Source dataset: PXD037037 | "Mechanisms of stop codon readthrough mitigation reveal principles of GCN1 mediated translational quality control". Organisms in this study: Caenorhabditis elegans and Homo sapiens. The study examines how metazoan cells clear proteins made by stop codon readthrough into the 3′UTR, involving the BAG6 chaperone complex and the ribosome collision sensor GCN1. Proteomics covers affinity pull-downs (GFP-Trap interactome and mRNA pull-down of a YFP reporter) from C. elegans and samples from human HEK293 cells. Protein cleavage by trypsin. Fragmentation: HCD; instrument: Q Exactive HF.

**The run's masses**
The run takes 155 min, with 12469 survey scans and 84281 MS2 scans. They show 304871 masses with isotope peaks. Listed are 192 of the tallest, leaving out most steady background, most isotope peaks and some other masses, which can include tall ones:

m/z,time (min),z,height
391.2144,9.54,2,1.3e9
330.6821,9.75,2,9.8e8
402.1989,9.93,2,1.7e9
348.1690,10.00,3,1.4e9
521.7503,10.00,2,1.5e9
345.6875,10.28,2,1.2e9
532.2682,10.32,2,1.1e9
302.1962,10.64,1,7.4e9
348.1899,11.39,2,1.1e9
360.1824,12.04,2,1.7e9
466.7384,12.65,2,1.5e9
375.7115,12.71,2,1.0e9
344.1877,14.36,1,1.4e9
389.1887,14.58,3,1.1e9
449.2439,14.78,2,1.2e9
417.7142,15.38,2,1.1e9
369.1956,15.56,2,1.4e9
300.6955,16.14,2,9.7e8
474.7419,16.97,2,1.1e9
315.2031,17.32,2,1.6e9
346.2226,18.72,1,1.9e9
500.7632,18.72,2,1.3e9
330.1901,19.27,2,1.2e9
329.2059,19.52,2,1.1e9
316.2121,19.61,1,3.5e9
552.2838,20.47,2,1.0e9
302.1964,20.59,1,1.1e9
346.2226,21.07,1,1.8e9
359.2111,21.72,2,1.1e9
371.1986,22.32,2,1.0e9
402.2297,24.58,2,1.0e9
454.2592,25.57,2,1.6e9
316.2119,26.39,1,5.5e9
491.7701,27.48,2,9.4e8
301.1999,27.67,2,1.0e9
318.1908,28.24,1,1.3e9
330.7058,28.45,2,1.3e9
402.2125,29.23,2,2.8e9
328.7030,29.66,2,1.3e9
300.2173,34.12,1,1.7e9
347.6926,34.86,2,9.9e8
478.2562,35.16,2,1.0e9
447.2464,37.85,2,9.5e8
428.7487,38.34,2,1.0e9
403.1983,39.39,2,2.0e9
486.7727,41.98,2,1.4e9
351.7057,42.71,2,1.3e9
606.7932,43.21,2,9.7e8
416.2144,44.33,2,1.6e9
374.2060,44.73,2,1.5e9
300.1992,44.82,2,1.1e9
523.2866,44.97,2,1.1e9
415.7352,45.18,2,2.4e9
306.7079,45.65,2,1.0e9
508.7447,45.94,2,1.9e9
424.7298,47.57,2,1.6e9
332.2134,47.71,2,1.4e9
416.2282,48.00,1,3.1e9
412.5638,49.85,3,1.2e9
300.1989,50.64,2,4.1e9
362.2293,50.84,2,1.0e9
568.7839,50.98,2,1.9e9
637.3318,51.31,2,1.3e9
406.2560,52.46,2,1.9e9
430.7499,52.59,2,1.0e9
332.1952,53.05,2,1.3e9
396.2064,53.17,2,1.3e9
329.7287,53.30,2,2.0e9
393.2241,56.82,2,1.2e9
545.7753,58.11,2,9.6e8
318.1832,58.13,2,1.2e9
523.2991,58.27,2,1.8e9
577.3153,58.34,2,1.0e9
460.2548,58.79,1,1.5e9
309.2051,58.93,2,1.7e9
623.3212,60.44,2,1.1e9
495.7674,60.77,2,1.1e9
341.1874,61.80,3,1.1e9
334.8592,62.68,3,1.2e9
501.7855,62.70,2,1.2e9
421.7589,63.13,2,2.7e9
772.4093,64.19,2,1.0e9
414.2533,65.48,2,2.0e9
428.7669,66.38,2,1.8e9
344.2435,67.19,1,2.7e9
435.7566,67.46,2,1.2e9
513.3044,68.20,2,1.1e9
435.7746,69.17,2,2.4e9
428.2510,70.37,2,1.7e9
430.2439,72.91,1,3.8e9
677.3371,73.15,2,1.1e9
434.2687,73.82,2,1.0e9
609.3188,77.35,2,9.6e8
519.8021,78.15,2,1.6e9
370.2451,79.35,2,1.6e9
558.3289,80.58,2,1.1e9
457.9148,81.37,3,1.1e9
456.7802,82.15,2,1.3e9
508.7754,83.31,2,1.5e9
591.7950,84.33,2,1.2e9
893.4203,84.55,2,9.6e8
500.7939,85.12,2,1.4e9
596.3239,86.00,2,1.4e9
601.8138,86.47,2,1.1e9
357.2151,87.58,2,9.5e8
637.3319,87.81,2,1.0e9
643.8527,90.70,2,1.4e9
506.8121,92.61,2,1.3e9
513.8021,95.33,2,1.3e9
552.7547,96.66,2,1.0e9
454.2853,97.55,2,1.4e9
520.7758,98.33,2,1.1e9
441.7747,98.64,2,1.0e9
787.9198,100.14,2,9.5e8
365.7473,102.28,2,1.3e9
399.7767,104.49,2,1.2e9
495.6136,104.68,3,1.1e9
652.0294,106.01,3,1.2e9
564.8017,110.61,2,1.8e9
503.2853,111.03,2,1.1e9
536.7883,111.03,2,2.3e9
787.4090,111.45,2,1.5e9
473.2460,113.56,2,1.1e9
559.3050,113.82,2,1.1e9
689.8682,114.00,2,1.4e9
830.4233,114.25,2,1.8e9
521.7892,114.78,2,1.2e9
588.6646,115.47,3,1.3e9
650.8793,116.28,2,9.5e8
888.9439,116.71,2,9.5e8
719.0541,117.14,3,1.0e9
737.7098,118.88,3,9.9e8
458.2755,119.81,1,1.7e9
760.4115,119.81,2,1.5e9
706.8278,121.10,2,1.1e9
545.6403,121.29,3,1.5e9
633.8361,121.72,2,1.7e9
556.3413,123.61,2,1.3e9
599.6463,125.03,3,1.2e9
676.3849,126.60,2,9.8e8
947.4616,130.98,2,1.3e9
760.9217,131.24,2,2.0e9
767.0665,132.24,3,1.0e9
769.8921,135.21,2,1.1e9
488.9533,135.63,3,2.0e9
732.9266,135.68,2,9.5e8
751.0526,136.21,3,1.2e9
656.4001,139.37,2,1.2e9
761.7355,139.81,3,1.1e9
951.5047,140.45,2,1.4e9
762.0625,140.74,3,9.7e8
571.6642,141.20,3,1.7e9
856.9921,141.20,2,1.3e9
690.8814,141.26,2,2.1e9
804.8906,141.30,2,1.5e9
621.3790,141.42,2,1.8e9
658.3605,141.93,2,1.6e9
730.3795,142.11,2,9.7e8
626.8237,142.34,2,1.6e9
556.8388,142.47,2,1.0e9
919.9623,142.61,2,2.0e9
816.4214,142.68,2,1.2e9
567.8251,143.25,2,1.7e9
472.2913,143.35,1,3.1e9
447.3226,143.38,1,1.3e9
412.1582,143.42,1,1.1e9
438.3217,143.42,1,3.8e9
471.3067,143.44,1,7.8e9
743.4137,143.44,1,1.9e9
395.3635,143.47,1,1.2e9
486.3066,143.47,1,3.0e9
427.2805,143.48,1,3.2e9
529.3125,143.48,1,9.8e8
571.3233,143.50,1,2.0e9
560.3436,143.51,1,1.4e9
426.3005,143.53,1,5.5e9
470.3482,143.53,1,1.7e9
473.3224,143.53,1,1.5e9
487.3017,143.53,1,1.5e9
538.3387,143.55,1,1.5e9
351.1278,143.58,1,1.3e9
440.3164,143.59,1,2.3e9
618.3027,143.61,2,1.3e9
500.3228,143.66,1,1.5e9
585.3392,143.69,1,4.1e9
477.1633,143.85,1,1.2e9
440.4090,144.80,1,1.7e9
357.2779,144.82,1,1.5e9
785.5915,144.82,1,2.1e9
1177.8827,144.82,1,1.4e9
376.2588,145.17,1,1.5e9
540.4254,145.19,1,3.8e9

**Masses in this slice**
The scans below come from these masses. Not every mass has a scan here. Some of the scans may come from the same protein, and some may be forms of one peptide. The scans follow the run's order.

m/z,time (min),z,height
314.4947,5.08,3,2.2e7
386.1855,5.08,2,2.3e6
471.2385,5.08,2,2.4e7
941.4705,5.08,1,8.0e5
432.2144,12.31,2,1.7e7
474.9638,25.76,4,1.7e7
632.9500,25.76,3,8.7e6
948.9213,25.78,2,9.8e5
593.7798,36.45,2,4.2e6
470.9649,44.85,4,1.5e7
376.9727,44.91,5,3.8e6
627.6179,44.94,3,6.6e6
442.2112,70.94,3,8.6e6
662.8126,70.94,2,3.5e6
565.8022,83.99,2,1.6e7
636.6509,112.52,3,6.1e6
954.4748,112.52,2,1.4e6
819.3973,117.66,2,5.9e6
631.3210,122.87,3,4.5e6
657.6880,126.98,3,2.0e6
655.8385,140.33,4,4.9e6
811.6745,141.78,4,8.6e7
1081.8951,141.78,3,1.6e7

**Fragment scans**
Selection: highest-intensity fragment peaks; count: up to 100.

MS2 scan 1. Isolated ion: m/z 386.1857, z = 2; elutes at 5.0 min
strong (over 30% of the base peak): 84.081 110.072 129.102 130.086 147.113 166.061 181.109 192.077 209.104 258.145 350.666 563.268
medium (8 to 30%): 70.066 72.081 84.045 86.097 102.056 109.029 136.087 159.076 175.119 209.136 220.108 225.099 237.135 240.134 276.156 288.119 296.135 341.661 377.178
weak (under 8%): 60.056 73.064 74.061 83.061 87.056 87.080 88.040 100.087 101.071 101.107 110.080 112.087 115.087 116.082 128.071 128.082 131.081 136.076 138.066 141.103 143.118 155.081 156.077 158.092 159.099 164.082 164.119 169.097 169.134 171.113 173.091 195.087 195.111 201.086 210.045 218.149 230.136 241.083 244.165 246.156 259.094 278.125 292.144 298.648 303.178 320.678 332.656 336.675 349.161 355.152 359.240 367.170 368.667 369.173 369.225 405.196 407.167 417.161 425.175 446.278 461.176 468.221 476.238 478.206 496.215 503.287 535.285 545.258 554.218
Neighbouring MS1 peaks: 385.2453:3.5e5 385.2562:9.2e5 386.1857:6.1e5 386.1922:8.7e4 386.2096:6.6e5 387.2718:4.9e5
Rank 1: AHSAEEK (prob. 0.99)
Protein: Plant Late Embryo Abundant (LEA) related (lea-1, H2FLL1)
Peak assignments: 84.05 [E-H2O immonium], 84.08 [K-NH3 immonium], 101.11 [K immonium], 102.06 [E immonium], 110.07 [H immonium], 129.10 [y1-H2O+], 130.09 [y1-NH3+], 131.08 [int(SA-CO)], 147.11 [y1+], 159.08 [int(SA)], 173.09 [int(AE-CO)], 181.11 [a2+], 201.09 [int(AE)], 209.10 [b2+], 225.10 [int(HS)], 241.08 [int(EE-H2O)], 258.15 [y2-H2O+], 259.09 [int(EE)], 276.16 [y2+], 278.13 [b3-H2O+], 288.12 [int(SAE)], 296.14 [b3+], 341.66 [y6-H2O++], 349.16 [b4-H2O+], 350.67 [y6++], 367.17 [b4+], 377.18 [precursor-H2O++], 405.20 [y3+], 417.16 [int(SAEE)], 425.18 [int(HSAE)], 468.22 [a5+], 476.24 [y4+], 478.21 [b5-H2O+], 496.22 [b5+], 545.26 [y5-H2O+], 563.27 [y5+]

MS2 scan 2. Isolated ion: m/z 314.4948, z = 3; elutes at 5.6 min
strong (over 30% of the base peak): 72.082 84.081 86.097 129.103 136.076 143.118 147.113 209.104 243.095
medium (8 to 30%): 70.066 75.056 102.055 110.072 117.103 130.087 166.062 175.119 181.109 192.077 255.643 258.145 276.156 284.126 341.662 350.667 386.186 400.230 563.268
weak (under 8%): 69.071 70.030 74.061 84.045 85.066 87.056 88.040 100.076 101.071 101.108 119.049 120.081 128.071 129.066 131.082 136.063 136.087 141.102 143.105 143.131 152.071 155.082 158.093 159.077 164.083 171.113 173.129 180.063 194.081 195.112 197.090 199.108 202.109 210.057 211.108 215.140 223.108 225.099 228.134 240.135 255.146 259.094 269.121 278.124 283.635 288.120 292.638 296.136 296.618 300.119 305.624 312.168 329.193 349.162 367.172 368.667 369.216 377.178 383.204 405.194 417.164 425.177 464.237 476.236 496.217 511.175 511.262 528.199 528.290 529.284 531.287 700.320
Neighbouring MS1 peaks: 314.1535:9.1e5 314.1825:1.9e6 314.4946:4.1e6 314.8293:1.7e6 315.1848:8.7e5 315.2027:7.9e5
Relative to scan 1, the neutral mass is about 170.11 Da heavier. The two peak together, so the shorter may have broken off the longer in the ion source. The peaks in common include that scan's y1+, y2+, y3+, y4+, y5+ and y6++.
Rank 1: GIAHSAEEK (prob. 0.99)
Protein: Plant Late Embryo Abundant (LEA) related (lea-1, H2FLL1)
Peak assignments: 74.06 [y1++], 84.05 [E-H2O immonium], 84.08 [K-NH3 immonium], 86.10 [L/I immonium], 101.11 [K immonium], 102.06 [E immonium], 110.07 [H immonium], 129.10 [y1-H2O+], 130.09 [y1-NH3+], 143.12 [a2+], 147.11 [y1+], 171.11 [b2+], 258.15 [y2-H2O+], 276.16 [y2+], 278.12 [int(AHS-H2O)], 288.12 [int(SAE)], 296.14 [int(AHS)], 341.66 [y6-H2O++], 350.67 [y6++], 367.17 [int(AHSA)], 377.18 [y7-H2O++], 386.19 [y7++], 405.19 [y3+], 417.16 [int(SAEE)], 425.18 [int(HSAE)], 476.24 [y4+], 563.27 [y5+], 700.32 [y6+]

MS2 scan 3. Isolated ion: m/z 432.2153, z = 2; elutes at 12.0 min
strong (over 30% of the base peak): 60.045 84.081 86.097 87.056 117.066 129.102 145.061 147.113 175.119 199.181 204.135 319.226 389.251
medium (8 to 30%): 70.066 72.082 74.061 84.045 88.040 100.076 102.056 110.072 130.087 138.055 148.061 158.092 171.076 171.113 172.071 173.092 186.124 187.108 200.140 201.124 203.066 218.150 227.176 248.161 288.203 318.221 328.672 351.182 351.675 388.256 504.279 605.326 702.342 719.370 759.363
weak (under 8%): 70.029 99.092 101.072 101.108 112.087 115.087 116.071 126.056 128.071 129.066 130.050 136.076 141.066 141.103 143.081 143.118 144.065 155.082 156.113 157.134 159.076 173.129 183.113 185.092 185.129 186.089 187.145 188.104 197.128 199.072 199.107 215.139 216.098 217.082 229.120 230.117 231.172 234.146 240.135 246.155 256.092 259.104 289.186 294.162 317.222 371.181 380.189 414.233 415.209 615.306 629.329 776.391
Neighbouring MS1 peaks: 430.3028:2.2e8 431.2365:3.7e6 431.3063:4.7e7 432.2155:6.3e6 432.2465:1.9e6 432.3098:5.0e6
Rank 1: SGNTDTLR (prob. 0.99)
Protein: Plant Late Embryo Abundant (LEA) related (lea-1, H2FLL1)
Peak assignments: 60.05 [a1+], 74.06 [T immonium], 86.10 [L/I immonium], 87.06 [N immonium], 88.04 [D immonium], 112.09 [R-NH3 immonium], 117.07 [a2+], 145.06 [b2+], 158.09 [y1-NH3+], 175.12 [y1+], 259.10 [b3+], 288.20 [y2+], 294.16 [y5-H2O++], 351.18 [y6-H2O++], 351.68 [y6-NH3++], 380.19 [y7-NH3++], 389.25 [y3+], 504.28 [y4+], 605.33 [y5+], 702.34 [y6-NH3+], 719.37 [y6+], 759.36 [y7-NH3+], 776.39 [y7+]

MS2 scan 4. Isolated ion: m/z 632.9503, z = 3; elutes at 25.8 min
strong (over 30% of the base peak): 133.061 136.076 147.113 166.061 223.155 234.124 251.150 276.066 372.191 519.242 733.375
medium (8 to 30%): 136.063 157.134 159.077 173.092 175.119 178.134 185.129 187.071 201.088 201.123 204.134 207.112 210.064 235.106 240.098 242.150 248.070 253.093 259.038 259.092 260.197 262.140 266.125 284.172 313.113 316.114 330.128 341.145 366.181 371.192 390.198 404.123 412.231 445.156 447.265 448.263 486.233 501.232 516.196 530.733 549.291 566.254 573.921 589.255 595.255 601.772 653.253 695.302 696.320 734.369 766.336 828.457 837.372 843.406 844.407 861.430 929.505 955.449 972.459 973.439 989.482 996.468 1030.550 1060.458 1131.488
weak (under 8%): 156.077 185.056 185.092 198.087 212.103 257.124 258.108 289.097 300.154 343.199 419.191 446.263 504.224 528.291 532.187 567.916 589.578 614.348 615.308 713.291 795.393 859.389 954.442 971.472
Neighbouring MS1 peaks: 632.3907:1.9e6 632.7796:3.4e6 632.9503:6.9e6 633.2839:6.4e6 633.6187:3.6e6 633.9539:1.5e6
Rank 1: LHDAEEAASNYM[+15.9949]HGAHK (prob. 0.99)
Protein: Plant Late Embryo Abundant (LEA) related (lea-1, H2FLL1)
Peak assignments: 136.08 [Y immonium], 147.11 [y1+], 223.16 [a2+], 251.15 [b2+], 266.13 [int(HGA)], 284.17 [y2+], 316.11 [int(DAE)], 330.13 [int(AEE)], 366.18 [b3+], 412.23 [y4+], 419.19 [b8++], 445.16 [int(DAEE)], 530.73 [y9++], 549.29 [y5+], 566.25 [b5+], 595.26 [y16+++], 601.77 [y11++], 695.30 [b6+], 696.32 [y6+], 766.34 [b7+], 795.39 [y7-CH4SO+], 837.37 [b8+], 859.39 [y7+], 973.44 [y8+], 996.47 [y9-CH4SO+], 1060.46 [y9+], 1131.49 [y10+]
Likely interfering peptide: DC[+57.0215]QQTLEQDK [z=2] - 262.14 [y2+], 276.07 [b2+], 390.20 [y3+], 404.12 [b3+], 519.24 [y4+], 733.38 [y6+], 861.43 [y7+]

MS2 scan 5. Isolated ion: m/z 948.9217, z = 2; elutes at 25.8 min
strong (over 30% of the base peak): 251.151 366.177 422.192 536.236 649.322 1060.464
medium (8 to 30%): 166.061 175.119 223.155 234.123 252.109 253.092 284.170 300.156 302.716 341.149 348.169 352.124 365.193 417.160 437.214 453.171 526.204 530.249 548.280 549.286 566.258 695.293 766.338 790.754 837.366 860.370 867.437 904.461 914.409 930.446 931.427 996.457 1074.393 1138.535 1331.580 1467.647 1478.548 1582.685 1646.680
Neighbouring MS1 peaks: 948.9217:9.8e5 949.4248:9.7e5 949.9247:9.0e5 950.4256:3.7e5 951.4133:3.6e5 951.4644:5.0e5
Same neutral mass as scan 4, at another charge and at about the same time. Recurring here: scan 4's b3+, b5+, b6+, b7+, b8+, y2+, y5+ and y9+.
Rank 1: LHDAEEAASNYM[+15.9949]HGAHK (prob. 0.99)
Protein: Plant Late Embryo Abundant (LEA) related (lea-1, H2FLL1)
Peak assignments: 223.16 [a2+], 251.15 [b2+], 284.17 [y2+], 348.17 [b3-H2O+], 366.18 [b3+], 437.21 [b4+], 453.17 [int(HDAE)], 549.29 [y5+], 566.26 [b5+], 695.29 [b6+], 766.34 [b7+], 837.37 [b8+], 996.46 [y9-CH4SO+], 1060.46 [y9+], 1138.54 [y11-CH4SO+], 1331.58 [y12+], 1582.69 [y15-CH4SO+], 1646.68 [y15+]

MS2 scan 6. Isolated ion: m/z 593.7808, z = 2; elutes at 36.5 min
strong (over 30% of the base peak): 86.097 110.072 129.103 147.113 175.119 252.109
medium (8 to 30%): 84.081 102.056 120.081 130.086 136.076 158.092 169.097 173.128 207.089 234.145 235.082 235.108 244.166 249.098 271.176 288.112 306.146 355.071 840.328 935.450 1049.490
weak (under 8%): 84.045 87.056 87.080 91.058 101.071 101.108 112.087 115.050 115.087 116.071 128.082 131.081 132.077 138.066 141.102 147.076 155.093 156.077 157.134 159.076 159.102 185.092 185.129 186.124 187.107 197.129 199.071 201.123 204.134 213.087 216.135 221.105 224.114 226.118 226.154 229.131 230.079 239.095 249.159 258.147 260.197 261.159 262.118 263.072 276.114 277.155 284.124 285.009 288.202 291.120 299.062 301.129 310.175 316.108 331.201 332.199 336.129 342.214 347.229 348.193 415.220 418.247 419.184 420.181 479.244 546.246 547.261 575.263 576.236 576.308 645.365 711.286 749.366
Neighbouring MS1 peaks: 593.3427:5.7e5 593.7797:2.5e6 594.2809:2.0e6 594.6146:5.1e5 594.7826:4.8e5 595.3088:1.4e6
Rank 1: HNWGSEELSK (prob. 0.99)
Protein: Nascent polypeptide-associated complex subunit alpha-like UBA domain-containing protein (CELE_F13G3.10, G5ECC1)
Peak assignments: 84.05 [E-H2O immonium], 84.08 [K-NH3 immonium], 86.10 [L/I immonium], 87.06 [N immonium], 101.11 [K immonium], 102.06 [E immonium], 110.07 [H immonium], 129.10 [y1-H2O+], 130.09 [y1-NH3+], 147.11 [y1+], 216.14 [y2-H2O+], 224.11 [a2+], 234.15 [y2+], 235.08 [b2-NH3+], 252.11 [b2+], 347.23 [y3+], 420.18 [b3-H2O+], 711.29 [b6+], 749.37 [y7+], 840.33 [b7+], 935.45 [y8+], 1049.49 [y9+]

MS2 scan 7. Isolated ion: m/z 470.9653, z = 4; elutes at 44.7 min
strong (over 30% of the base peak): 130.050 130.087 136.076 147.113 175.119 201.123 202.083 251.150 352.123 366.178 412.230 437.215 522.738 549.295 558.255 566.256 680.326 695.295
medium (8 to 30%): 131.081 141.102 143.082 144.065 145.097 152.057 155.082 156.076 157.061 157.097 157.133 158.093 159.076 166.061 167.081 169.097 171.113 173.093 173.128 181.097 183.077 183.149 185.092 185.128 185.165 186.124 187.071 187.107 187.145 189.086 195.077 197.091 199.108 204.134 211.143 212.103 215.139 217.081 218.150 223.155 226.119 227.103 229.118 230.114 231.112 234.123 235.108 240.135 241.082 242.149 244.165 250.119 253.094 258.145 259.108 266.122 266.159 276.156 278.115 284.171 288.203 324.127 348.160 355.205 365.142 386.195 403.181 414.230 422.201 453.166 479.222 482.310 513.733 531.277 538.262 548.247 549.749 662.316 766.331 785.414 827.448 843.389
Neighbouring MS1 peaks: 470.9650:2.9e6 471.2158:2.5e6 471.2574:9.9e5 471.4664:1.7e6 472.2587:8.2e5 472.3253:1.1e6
Relative to scan 5, the neutral mass is about 16.00 Da lighter. Shared peaks include scan 5's b2+, b3+, b4+, b5+, b6+, b7+, y2+ and y5+.
Rank 1: LHDAEEAASNYMHGAHK (prob. 0.99)
Protein: Plant Late Embryo Abundant (LEA) related (lea-1, H2FLL1)
Peak assignments: 130.09 [y1-NH3+], 131.08 [int(AS-CO)], 136.08 [Y immonium], 143.08 [int(AA)], 147.11 [y1+], 159.08 [int(AS)], 187.07 [int(DA)], 202.08 [int(SN)], 212.10 [int(AAS-H2O)], 223.16 [a2+], 230.11 [int(AAS)], 250.12 [int(NY-CO)], 251.15 [b2+], 253.09 [int(HD)], 266.12 [int(HGA)], 266.16 [y2-H2O+], 278.12 [int(NY)], 284.17 [y2+], 355.21 [y3+], 366.18 [b3+], 403.18 [int(HGAH)], 412.23 [y4+], 422.20 [y7++], 437.22 [b4+], 479.22 [y8++], 513.73 [y9-H2O++], 522.74 [y9++], 538.26 [a5+], 548.25 [b5-H2O+], 549.30 [y5+], 549.75 [y10-NH3++], 558.26 [y10++], 566.26 [b5+], 680.33 [y6+], 695.30 [b6+], 766.33 [b7+], 843.39 [y7+]

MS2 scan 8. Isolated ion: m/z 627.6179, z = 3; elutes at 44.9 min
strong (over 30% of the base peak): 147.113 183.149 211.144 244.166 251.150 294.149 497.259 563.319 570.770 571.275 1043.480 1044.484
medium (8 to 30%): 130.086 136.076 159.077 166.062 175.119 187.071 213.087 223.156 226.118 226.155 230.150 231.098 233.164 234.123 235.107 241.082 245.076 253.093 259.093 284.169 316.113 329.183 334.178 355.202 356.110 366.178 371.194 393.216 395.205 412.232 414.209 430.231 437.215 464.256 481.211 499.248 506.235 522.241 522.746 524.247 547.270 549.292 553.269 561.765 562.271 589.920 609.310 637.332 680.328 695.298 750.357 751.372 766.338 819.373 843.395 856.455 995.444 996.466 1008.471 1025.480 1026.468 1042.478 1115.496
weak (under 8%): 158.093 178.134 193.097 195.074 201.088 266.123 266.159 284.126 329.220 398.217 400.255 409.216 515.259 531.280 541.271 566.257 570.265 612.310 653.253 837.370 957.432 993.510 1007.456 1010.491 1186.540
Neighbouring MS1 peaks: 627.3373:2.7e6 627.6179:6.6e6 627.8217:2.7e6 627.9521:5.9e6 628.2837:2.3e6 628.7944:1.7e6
The same neutral mass as scan 7, in a different charge state and at about the same time. Recurring here: scan 7's b7+, y1+, y2+, y4+, y5+, y6+, y7+ and y9++.
Rank 1: LHDAEEAASNYMHGAHK (prob. 0.99)
Protein: Plant Late Embryo Abundant (LEA) related (lea-1, H2FLL1)
Peak assignments: 130.09 [y1-NH3+], 136.08 [Y immonium], 147.11 [y1+], 223.16 [a2+], 251.15 [b2+], 266.12 [int(HGA)], 266.16 [y2-H2O+], 284.17 [y2+], 316.11 [int(DAE)], 366.18 [b3+], 395.21 [y4-NH3+], 412.23 [y4+], 437.22 [b4+], 522.75 [y9++], 549.29 [y5+], 566.26 [b5+], 589.92 [y16+++], 680.33 [y6+], 695.30 [b6+], 766.34 [b7+], 819.37 [b8-H2O+], 837.37 [b8+], 843.40 [y7+], 957.43 [y8+], 1026.47 [y9-H2O+], 1044.48 [y9+], 1115.50 [y10+], 1186.54 [y11+]

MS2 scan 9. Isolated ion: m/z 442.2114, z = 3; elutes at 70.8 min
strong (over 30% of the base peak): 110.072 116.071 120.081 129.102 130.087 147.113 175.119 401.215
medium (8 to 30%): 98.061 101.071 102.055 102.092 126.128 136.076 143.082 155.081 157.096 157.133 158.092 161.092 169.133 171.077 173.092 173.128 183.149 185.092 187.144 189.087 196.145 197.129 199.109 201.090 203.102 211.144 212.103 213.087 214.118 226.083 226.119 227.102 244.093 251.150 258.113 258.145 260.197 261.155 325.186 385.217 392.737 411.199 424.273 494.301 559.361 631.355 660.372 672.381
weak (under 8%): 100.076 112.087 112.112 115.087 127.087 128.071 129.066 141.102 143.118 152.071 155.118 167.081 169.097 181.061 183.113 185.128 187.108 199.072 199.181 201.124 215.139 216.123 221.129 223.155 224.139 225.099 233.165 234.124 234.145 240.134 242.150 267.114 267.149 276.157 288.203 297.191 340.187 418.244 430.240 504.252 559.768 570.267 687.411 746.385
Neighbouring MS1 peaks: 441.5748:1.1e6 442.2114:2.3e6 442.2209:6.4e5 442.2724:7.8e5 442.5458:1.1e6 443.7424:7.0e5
Rank 1: STENFDHSFLK (prob. 0.99)
Protein: Protein kinase C-like 2 (pkc-2, P90980)
Peak assignments: 102.06 [E immonium], 110.07 [H immonium], 120.08 [F immonium], 129.10 [y1-H2O+], 130.09 [y1-NH3+], 147.11 [y1+], 161.09 [a2+], 171.08 [b2-H2O+], 189.09 [b2+], 260.20 [y2+], 494.30 [y4+], 504.25 [y8++], 559.77 [y9-H2O++], 631.36 [y5+], 746.39 [y6+]

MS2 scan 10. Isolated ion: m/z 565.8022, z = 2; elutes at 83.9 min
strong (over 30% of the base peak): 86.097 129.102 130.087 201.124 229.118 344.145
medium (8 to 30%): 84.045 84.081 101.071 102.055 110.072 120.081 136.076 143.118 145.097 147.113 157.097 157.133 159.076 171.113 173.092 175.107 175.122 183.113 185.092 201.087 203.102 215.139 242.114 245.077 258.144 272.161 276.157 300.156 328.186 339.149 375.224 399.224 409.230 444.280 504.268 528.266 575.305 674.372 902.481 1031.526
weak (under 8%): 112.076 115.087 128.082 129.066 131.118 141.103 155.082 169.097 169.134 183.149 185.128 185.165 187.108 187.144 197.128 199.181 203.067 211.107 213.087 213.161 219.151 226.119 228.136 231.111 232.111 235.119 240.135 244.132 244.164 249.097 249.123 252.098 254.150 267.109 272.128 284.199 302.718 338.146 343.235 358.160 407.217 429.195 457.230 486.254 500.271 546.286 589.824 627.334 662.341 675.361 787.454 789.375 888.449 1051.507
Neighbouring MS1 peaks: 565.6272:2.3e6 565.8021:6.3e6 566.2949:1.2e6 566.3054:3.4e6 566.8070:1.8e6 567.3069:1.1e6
Rank 1: VEDIVAEVEK (prob. 0.99)
Protein: Plant Late Embryo Abundant (LEA) related (lea-1, H2FLL1)
Peak assignments: 84.05 [E-H2O immonium], 84.08 [K-NH3 immonium], 86.10 [L/I immonium], 102.06 [E immonium], 129.10 [y1-H2O+], 130.09 [y1-NH3+], 143.12 [int(VA-CO)], 147.11 [y1+], 171.11 [int(VA)], 173.09 [int(AE-CO)], 185.17 [int(IV-CO)], 201.09 [int(AE)], 201.12 [a2+], 211.11 [b2-H2O+], 213.16 [int(IV)], 229.12 [b2+], 245.08 [int(ED)], 258.14 [y2-H2O+], 276.16 [y2+], 284.20 [int(IVA)], 300.16 [int(VAE)], 328.19 [int(DIV)], 344.15 [b3+], 358.16 [int(EDI)], 375.22 [y3+], 399.22 [int(DIVA)], 429.20 [int(AEVE)], 457.23 [b4+], 486.25 [y4-H2O+], 504.27 [y4+], 575.31 [y5+], 627.33 [b6+], 674.37 [y6+], 787.45 [y7+], 902.48 [y8+], 1031.53 [y9+]

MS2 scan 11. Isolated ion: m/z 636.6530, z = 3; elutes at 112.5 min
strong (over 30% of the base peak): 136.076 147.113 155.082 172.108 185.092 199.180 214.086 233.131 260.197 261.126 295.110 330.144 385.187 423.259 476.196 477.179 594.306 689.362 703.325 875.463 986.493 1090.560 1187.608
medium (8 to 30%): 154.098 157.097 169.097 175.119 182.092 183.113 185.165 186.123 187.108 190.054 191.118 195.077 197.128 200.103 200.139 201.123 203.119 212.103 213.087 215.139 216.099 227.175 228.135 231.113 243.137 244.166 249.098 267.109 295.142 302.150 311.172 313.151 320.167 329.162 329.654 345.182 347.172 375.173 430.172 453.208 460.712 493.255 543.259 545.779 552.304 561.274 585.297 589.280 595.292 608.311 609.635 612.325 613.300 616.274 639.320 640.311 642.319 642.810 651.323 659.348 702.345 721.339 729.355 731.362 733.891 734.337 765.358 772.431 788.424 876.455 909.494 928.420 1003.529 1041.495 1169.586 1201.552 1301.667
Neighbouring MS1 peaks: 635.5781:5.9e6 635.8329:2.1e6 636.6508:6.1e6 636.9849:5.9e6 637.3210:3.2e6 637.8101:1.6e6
Rank 1: QAFM[+15.9949]LNPSQSVHEYLK (prob. 0.99)
Protein: Elongation factor Ts, mitochondrial (tsfm-1, Q20819)
Peak assignments: 136.08 [Y immonium], 147.11 [y1+], 157.10 [int(PS-CO)], 169.10 [int(SV-H2O)], 172.11 [a2+], 182.09 [b2-H2O+], 185.09 [int(PS)], 187.11 [int(SV)], 200.10 [b2+], 200.14 [int(LN-CO)], 212.10 [int(NP)], 216.10 [int(SQ)], 228.14 [int(LN)], 233.13 [int(M[+15.9949]L-CO)], 249.10 [int(HE-H2O)], 260.20 [y2+], 261.13 [int(M[+15.9949]L)], 267.11 [int(HE)], 295.11 [int(FM[+15.9949])], 295.14 [int(PSQ-H2O)], 313.15 [int(PSQ)], 329.16 [b3-H2O+], 330.14 [b3-NH3+], 345.18 [y5++], 347.17 [b3+], 375.17 [int(M[+15.9949]LN)], 423.26 [y3+], 430.17 [int(HEY)], 453.21 [int(SVHE)], 476.20 [b4-H2O+], 477.18 [b4-NH3+], 493.26 [y8-H2O++], 543.26 [int(HEYL)], 545.78 [y9++], 552.30 [y4+], 585.30 [y10-H2O++], 589.28 [b5-H2O+], 594.31 [y10++], 642.32 [y11-H2O++], 642.81 [y11-NH3++], 651.32 [y11++], 689.36 [y5+], 703.33 [b6-H2O+], 721.34 [b6+], 734.34 [b13-H2O++], 788.42 [y6+], 875.46 [y7+], 986.49 [y8-NH3+], 1003.53 [y8+], 1090.56 [y9+], 1169.59 [y10-H2O+], 1187.61 [y10+], 1201.55 [b11-H2O+], 1301.67 [y11+]

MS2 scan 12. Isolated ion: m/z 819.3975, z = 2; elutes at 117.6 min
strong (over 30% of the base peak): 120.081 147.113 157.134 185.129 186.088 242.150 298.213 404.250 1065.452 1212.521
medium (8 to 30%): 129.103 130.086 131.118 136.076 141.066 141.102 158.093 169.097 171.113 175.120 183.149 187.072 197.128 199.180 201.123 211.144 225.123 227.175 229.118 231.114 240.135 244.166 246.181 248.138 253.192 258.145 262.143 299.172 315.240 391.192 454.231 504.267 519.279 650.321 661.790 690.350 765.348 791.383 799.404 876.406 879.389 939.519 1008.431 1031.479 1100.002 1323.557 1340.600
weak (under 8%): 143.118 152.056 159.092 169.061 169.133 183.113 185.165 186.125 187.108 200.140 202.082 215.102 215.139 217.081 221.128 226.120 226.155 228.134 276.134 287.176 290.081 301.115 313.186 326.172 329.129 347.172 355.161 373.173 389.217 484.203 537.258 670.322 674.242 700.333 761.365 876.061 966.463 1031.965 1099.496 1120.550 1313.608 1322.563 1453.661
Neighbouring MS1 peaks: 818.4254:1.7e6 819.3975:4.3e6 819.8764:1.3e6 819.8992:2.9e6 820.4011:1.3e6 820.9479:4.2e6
Rank 1: ALIQFGENDMDSAVK (prob. 0.99)
Protein: Elongation factor Ts, mitochondrial (tsfm-1, Q20819)
Peak assignments: 120.08 [F immonium], 129.10 [y1-H2O+], 130.09 [y1-NH3+], 143.12 [int(AV-CO)], 147.11 [y1+], 157.13 [a2+], 169.06 [int(GE-H2O)], 171.11 [int(AV)], 185.13 [b2+], 187.07 [int(GE)], 199.18 [int(LI-CO)], 227.18 [int(LI)], 240.14 [int(SAV-H2O)], 242.15 [int(IQ)], 246.18 [y2+], 248.14 [int(QF-CO)], 258.15 [int(SAV)], 276.13 [int(QF)], 298.21 [b3+], 301.12 [int(GEN)], 373.17 [int(DSAV)], 389.22 [int(IQF)], 404.25 [y4+], 519.28 [y5+], 650.32 [y6+], 661.79 [y12-H2O++], 765.35 [y7+], 879.39 [y8+], 1008.43 [y9+], 1065.45 [y10+], 1212.52 [y11+], 1322.56 [y12-H2O+], 1323.56 [y12-NH3+], 1453.66 [y13+]

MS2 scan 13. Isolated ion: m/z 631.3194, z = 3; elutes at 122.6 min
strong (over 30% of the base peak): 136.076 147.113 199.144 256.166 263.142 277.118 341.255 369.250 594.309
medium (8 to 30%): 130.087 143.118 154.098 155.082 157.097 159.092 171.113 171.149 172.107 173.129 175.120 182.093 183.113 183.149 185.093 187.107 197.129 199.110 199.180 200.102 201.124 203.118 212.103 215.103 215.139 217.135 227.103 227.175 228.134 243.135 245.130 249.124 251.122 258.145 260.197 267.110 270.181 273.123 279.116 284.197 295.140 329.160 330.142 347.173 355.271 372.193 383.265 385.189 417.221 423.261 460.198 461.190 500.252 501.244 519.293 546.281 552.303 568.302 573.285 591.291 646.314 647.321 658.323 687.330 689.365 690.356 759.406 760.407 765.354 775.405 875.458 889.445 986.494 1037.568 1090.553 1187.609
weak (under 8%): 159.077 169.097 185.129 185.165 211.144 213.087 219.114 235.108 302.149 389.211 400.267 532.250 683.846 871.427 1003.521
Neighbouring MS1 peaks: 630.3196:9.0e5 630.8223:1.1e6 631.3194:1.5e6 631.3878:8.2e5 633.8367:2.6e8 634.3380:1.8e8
Relative to scan 11, the neutral mass is about 16.00 Da lighter. Shared peaks include that scan's y3+, y4+, y5+, y7+, y8+, y9+, y10+ and y10++.
Rank 1: QAFMLNPSQSVHEYLK (prob. 0.99)
Protein: Elongation factor Ts, mitochondrial (tsfm-1, Q20819)
Peak assignments: 130.09 [y1-NH3+], 136.08 [Y immonium], 147.11 [y1+], 172.11 [a2+], 182.09 [b2-H2O+], 200.10 [b2+], 260.20 [y2+], 329.16 [b3-H2O+], 330.14 [b3-NH3+], 347.17 [b3+], 423.26 [y3+], 460.20 [b4-H2O+], 461.19 [b4-NH3+], 552.30 [y4+], 573.29 [b5-H2O+], 591.29 [b5+], 594.31 [y10++], 687.33 [b6-H2O+], 689.37 [y5+], 875.46 [y7+], 986.49 [y8-NH3+], 1003.52 [y8+], 1090.55 [y9+], 1187.61 [y10+]

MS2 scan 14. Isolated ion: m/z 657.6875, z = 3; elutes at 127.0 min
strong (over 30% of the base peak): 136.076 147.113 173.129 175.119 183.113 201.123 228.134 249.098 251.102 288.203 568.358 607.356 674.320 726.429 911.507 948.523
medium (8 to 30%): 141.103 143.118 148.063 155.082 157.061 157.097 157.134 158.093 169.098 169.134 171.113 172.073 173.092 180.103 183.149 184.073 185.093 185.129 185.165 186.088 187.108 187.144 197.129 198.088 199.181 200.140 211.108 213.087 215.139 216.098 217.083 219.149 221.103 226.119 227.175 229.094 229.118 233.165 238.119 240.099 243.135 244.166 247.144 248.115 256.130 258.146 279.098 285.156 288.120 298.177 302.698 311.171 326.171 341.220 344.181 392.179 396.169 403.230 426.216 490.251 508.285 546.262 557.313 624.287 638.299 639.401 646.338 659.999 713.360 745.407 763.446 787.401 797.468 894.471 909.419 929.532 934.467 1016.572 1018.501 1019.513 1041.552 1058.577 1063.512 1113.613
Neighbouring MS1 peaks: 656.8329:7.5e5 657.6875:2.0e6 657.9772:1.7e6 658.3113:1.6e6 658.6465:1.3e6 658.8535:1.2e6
Rank 1: LNTDALGNLFNASAPARPK picked at isotope +1 (prob. 0.60) or LNTDALGN[+0.9840]LFNASAPARPK (prob. 0.35)
Protein: Nascent polypeptide-associated complex subunit alpha-like UBA domain-containing protein (CELE_F13G3.10, G5ECC1)
Peak assignments for the leading candidate: 147.11 [y1+], 200.14 [a2+], 211.11 [b2-NH3+], 228.13 [b2+], 244.17 [y2+], 311.17 [b3-H2O+], 568.36 [y5+], 639.40 [y6+], 726.43 [y7+], 797.47 [y8+], 894.47 [b9-H2O+], 911.51 [y9+], 1058.58 [y10+]

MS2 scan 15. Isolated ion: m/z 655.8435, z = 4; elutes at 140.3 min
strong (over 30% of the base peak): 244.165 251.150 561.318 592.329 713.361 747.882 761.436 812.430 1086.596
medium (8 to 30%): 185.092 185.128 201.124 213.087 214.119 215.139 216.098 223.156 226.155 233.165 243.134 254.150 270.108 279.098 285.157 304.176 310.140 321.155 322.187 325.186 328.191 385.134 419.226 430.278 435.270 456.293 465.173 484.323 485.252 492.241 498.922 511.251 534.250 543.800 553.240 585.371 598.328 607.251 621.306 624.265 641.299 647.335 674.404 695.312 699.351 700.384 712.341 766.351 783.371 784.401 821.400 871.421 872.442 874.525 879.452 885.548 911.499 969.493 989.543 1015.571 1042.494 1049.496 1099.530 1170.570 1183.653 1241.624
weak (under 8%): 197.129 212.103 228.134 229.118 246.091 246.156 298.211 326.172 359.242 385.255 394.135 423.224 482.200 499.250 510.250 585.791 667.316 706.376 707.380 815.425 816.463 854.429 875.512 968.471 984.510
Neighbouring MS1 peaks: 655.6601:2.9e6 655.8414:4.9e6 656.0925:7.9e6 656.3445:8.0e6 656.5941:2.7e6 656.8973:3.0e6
Rank 1: HLALYDVVNTPGVAADLSHIDSNAK (prob. 0.99)
Protein: Malate dehydrogenase, mitochondrial (mdh-2, O02640)
Peak assignments: 201.12 [y2-NH3+], 223.16 [a2+], 228.13 [int(GVA)], 251.15 [b2+], 254.15 [int(PGV)], 298.21 [int(LAL)], 304.18 [b3-H2O+], 322.19 [b3+], 325.19 [int(PGVA)], 419.23 [y4+], 435.27 [b4+], 498.92 [y15+++], 511.25 [int(PGVAAD)], 534.25 [y5+], 585.79 [y11++], 598.33 [b5+], 621.31 [y12++], 647.34 [y6+], 699.35 [y14++], 713.36 [b6+], 747.88 [y15++], 784.40 [y7+], 812.43 [b7+], 871.42 [y8+], 911.50 [b8+], 984.51 [y9+], 1099.53 [y10+], 1170.57 [y11+], 1241.62 [y12+]

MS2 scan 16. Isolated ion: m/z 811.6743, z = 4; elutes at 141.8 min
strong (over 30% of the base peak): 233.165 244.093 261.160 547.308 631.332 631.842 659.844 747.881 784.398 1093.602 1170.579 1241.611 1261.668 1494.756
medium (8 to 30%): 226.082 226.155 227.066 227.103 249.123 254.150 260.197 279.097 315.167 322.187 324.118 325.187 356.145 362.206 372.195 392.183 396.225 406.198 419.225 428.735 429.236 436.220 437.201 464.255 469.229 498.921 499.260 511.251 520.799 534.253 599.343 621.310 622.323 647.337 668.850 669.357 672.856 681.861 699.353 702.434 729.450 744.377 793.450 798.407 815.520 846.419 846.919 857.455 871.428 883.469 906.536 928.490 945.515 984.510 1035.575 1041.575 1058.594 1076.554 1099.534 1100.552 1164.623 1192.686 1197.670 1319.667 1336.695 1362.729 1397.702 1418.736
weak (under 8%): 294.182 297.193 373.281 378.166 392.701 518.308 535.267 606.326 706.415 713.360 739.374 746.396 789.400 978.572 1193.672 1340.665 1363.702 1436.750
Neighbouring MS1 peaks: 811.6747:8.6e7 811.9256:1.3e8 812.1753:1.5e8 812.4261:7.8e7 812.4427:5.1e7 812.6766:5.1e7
Relative to scan 15, this peptide measures about 623.32 Da heavier. Shared peaks include scan 15's y9+, y10+, y11+, y12+, y12++, y14++, y15++ and y15+++. Shifted by that mass: scan 15's b3+ to 945.52 (b9+ here), b4+ to 1058.59 (b10+ here), b6+ to 1336.70 (b12+ here).
Rank 1: QDPLVAHLALYDVVNTPGVAADLSHIDSNAK (prob. 0.99)
Protein: Malate dehydrogenase, mitochondrial (mdh-2, O02640)
Peak assignments: 226.08 [b2-H2O+], 227.07 [b2-NH3+], 244.09 [b2+], 254.15 [int(PGV)], 279.10 [int(YD)], 315.17 [y3-NH3+], 322.19 [int(AHL)], 324.12 [b3-NH3+], 325.19 [int(PGVA)], 372.20 [b7-H2O++], 378.17 [int(YDV)], 392.18 [int(LYD)], 392.70 [y7++], 396.23 [int(PGVAA)], 419.23 [y4+], 428.74 [b8-H2O++], 429.24 [b8-H2O++ M+1], 436.22 [y8++], 437.20 [b4-NH3+], 464.26 [b9-H2O++], 498.92 [y15+++], 499.26 [y15+++ M+1], 511.25 [int(PGVAAD)], 518.31 [int(PLVAH)], 520.80 [b10-H2O++], 534.25 [y5+], 606.33 [b6-H2O+], 621.31 [y12++], 647.34 [y6+], 659.84 [b12-H2O++], 668.85 [b12++], 669.36 [b12++ M+1], 699.35 [y14++], 739.37 [y15-NH3++], 747.88 [y15++], 784.40 [y7+], 789.40 [y16-H2O++], 798.41 [y16++], 846.42 [y17-H2O++], 846.92 [y17-NH3++], 857.46 [b8-NH3+], 871.43 [y8+], 928.49 [b9-NH3+], 945.52 [b9+], 984.51 [y9+], 1041.58 [b10-NH3+], 1058.59 [b10+], 1099.53 [y10+], 1170.58 [y11+], 1241.61 [y12+], 1319.67 [b12-NH3+], 1336.70 [b12+], 1397.70 [y14+], 1418.74 [b13-NH3+], 1494.76 [y15+]
Likely interfering peptide: IFTPEEISSM[+15.9949]VLLK [z=2] - 260.20 [y2+], 261.16 [b2+], 362.21 [b3+], 373.28 [y3+], 706.42 [y6+], 793.45 [y7+], 906.54 [y8+], 1035.58 [y9+], 1164.62 [y10+], 1261.67 [y11+]

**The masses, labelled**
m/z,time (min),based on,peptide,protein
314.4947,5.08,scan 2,GIAHSAEEK,lea-1
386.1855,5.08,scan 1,AHSAEEK,lea-1
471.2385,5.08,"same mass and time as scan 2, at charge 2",GIAHSAEEK,lea-1
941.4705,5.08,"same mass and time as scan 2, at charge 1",GIAHSAEEK,lea-1
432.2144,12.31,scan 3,SGNTDTLR,lea-1
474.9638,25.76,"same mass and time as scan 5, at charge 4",LHDAEEAASNYM[+15.9949]HGAHK,lea-1
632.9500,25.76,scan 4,LHDAEEAASNYM[+15.9949]HGAHK,lea-1
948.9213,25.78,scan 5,LHDAEEAASNYM[+15.9949]HGAHK,lea-1
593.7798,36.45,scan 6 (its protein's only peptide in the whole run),HNWGSEELSK,Nascent polypeptide-associated complex subunit alpha-like UBA domain-containing protein (G5ECC1) (rests on one peptide)
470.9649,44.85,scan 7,LHDAEEAASNYMHGAHK,lea-1
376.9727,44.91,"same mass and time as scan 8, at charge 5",LHDAEEAASNYMHGAHK,lea-1
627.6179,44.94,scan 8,LHDAEEAASNYMHGAHK,lea-1
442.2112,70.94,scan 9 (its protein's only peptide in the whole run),STENFDHSFLK,pkc-2 (rests on one peptide)
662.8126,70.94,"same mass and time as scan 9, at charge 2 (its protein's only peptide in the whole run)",STENFDHSFLK,pkc-2 (rests on one peptide)
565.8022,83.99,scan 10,VEDIVAEVEK,lea-1
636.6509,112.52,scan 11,QAFM[+15.9949]LNPSQSVHEYLK,tsfm-1
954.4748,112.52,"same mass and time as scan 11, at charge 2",QAFM[+15.9949]LNPSQSVHEYLK,tsfm-1
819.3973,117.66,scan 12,ALIQFGENDMDSAVK,tsfm-1
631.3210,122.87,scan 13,QAFMLNPSQSVHEYLK,tsfm-1
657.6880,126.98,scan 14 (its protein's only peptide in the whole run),LNTDALGNLFNASAPARPK picked at isotope +1 (uncertain),Nascent polypeptide-associated complex subunit alpha-like UBA domain-containing protein (G5ECC1) (rests on one peptide)
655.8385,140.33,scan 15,HLALYDVVNTPGVAADLSHIDSNAK,mdh-2
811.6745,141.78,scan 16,QDPLVAHLALYDVVNTPGVAADLSHIDSNAK,mdh-2
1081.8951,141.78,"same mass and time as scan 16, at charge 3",QDPLVAHLALYDVVNTPGVAADLSHIDSNAK,mdh-2

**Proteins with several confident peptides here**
- Scans 1, 2, 3, 4, 5, 7, 8 and 10: 5 peptides of Plant Late Embryo Abundant (LEA) related (lea-1, H2FLL1). These scans cover residues 1190-1198, 1239-1255, 1327-1336 and 1374-1381 of its 1397 residues.
- Scans 6 and 14: 2 peptides of Nascent polypeptide-associated complex subunit alpha-like UBA domain-containing protein (CELE_F13G3.10, G5ECC1). These scans cover residues 13-22 and 35-53 of its 96 residues.
- Scans 11, 12 and 13: 2 peptides of Elongation factor Ts, mitochondrial (tsfm-1, Q20819). These scans cover residues 47-61 and 284-299 of its 316 residues.
- Scans 15 and 16: 2 peptides of Malate dehydrogenase, mitochondrial (mdh-2, O02640). These scans cover residues 50-80 of its 341 residues.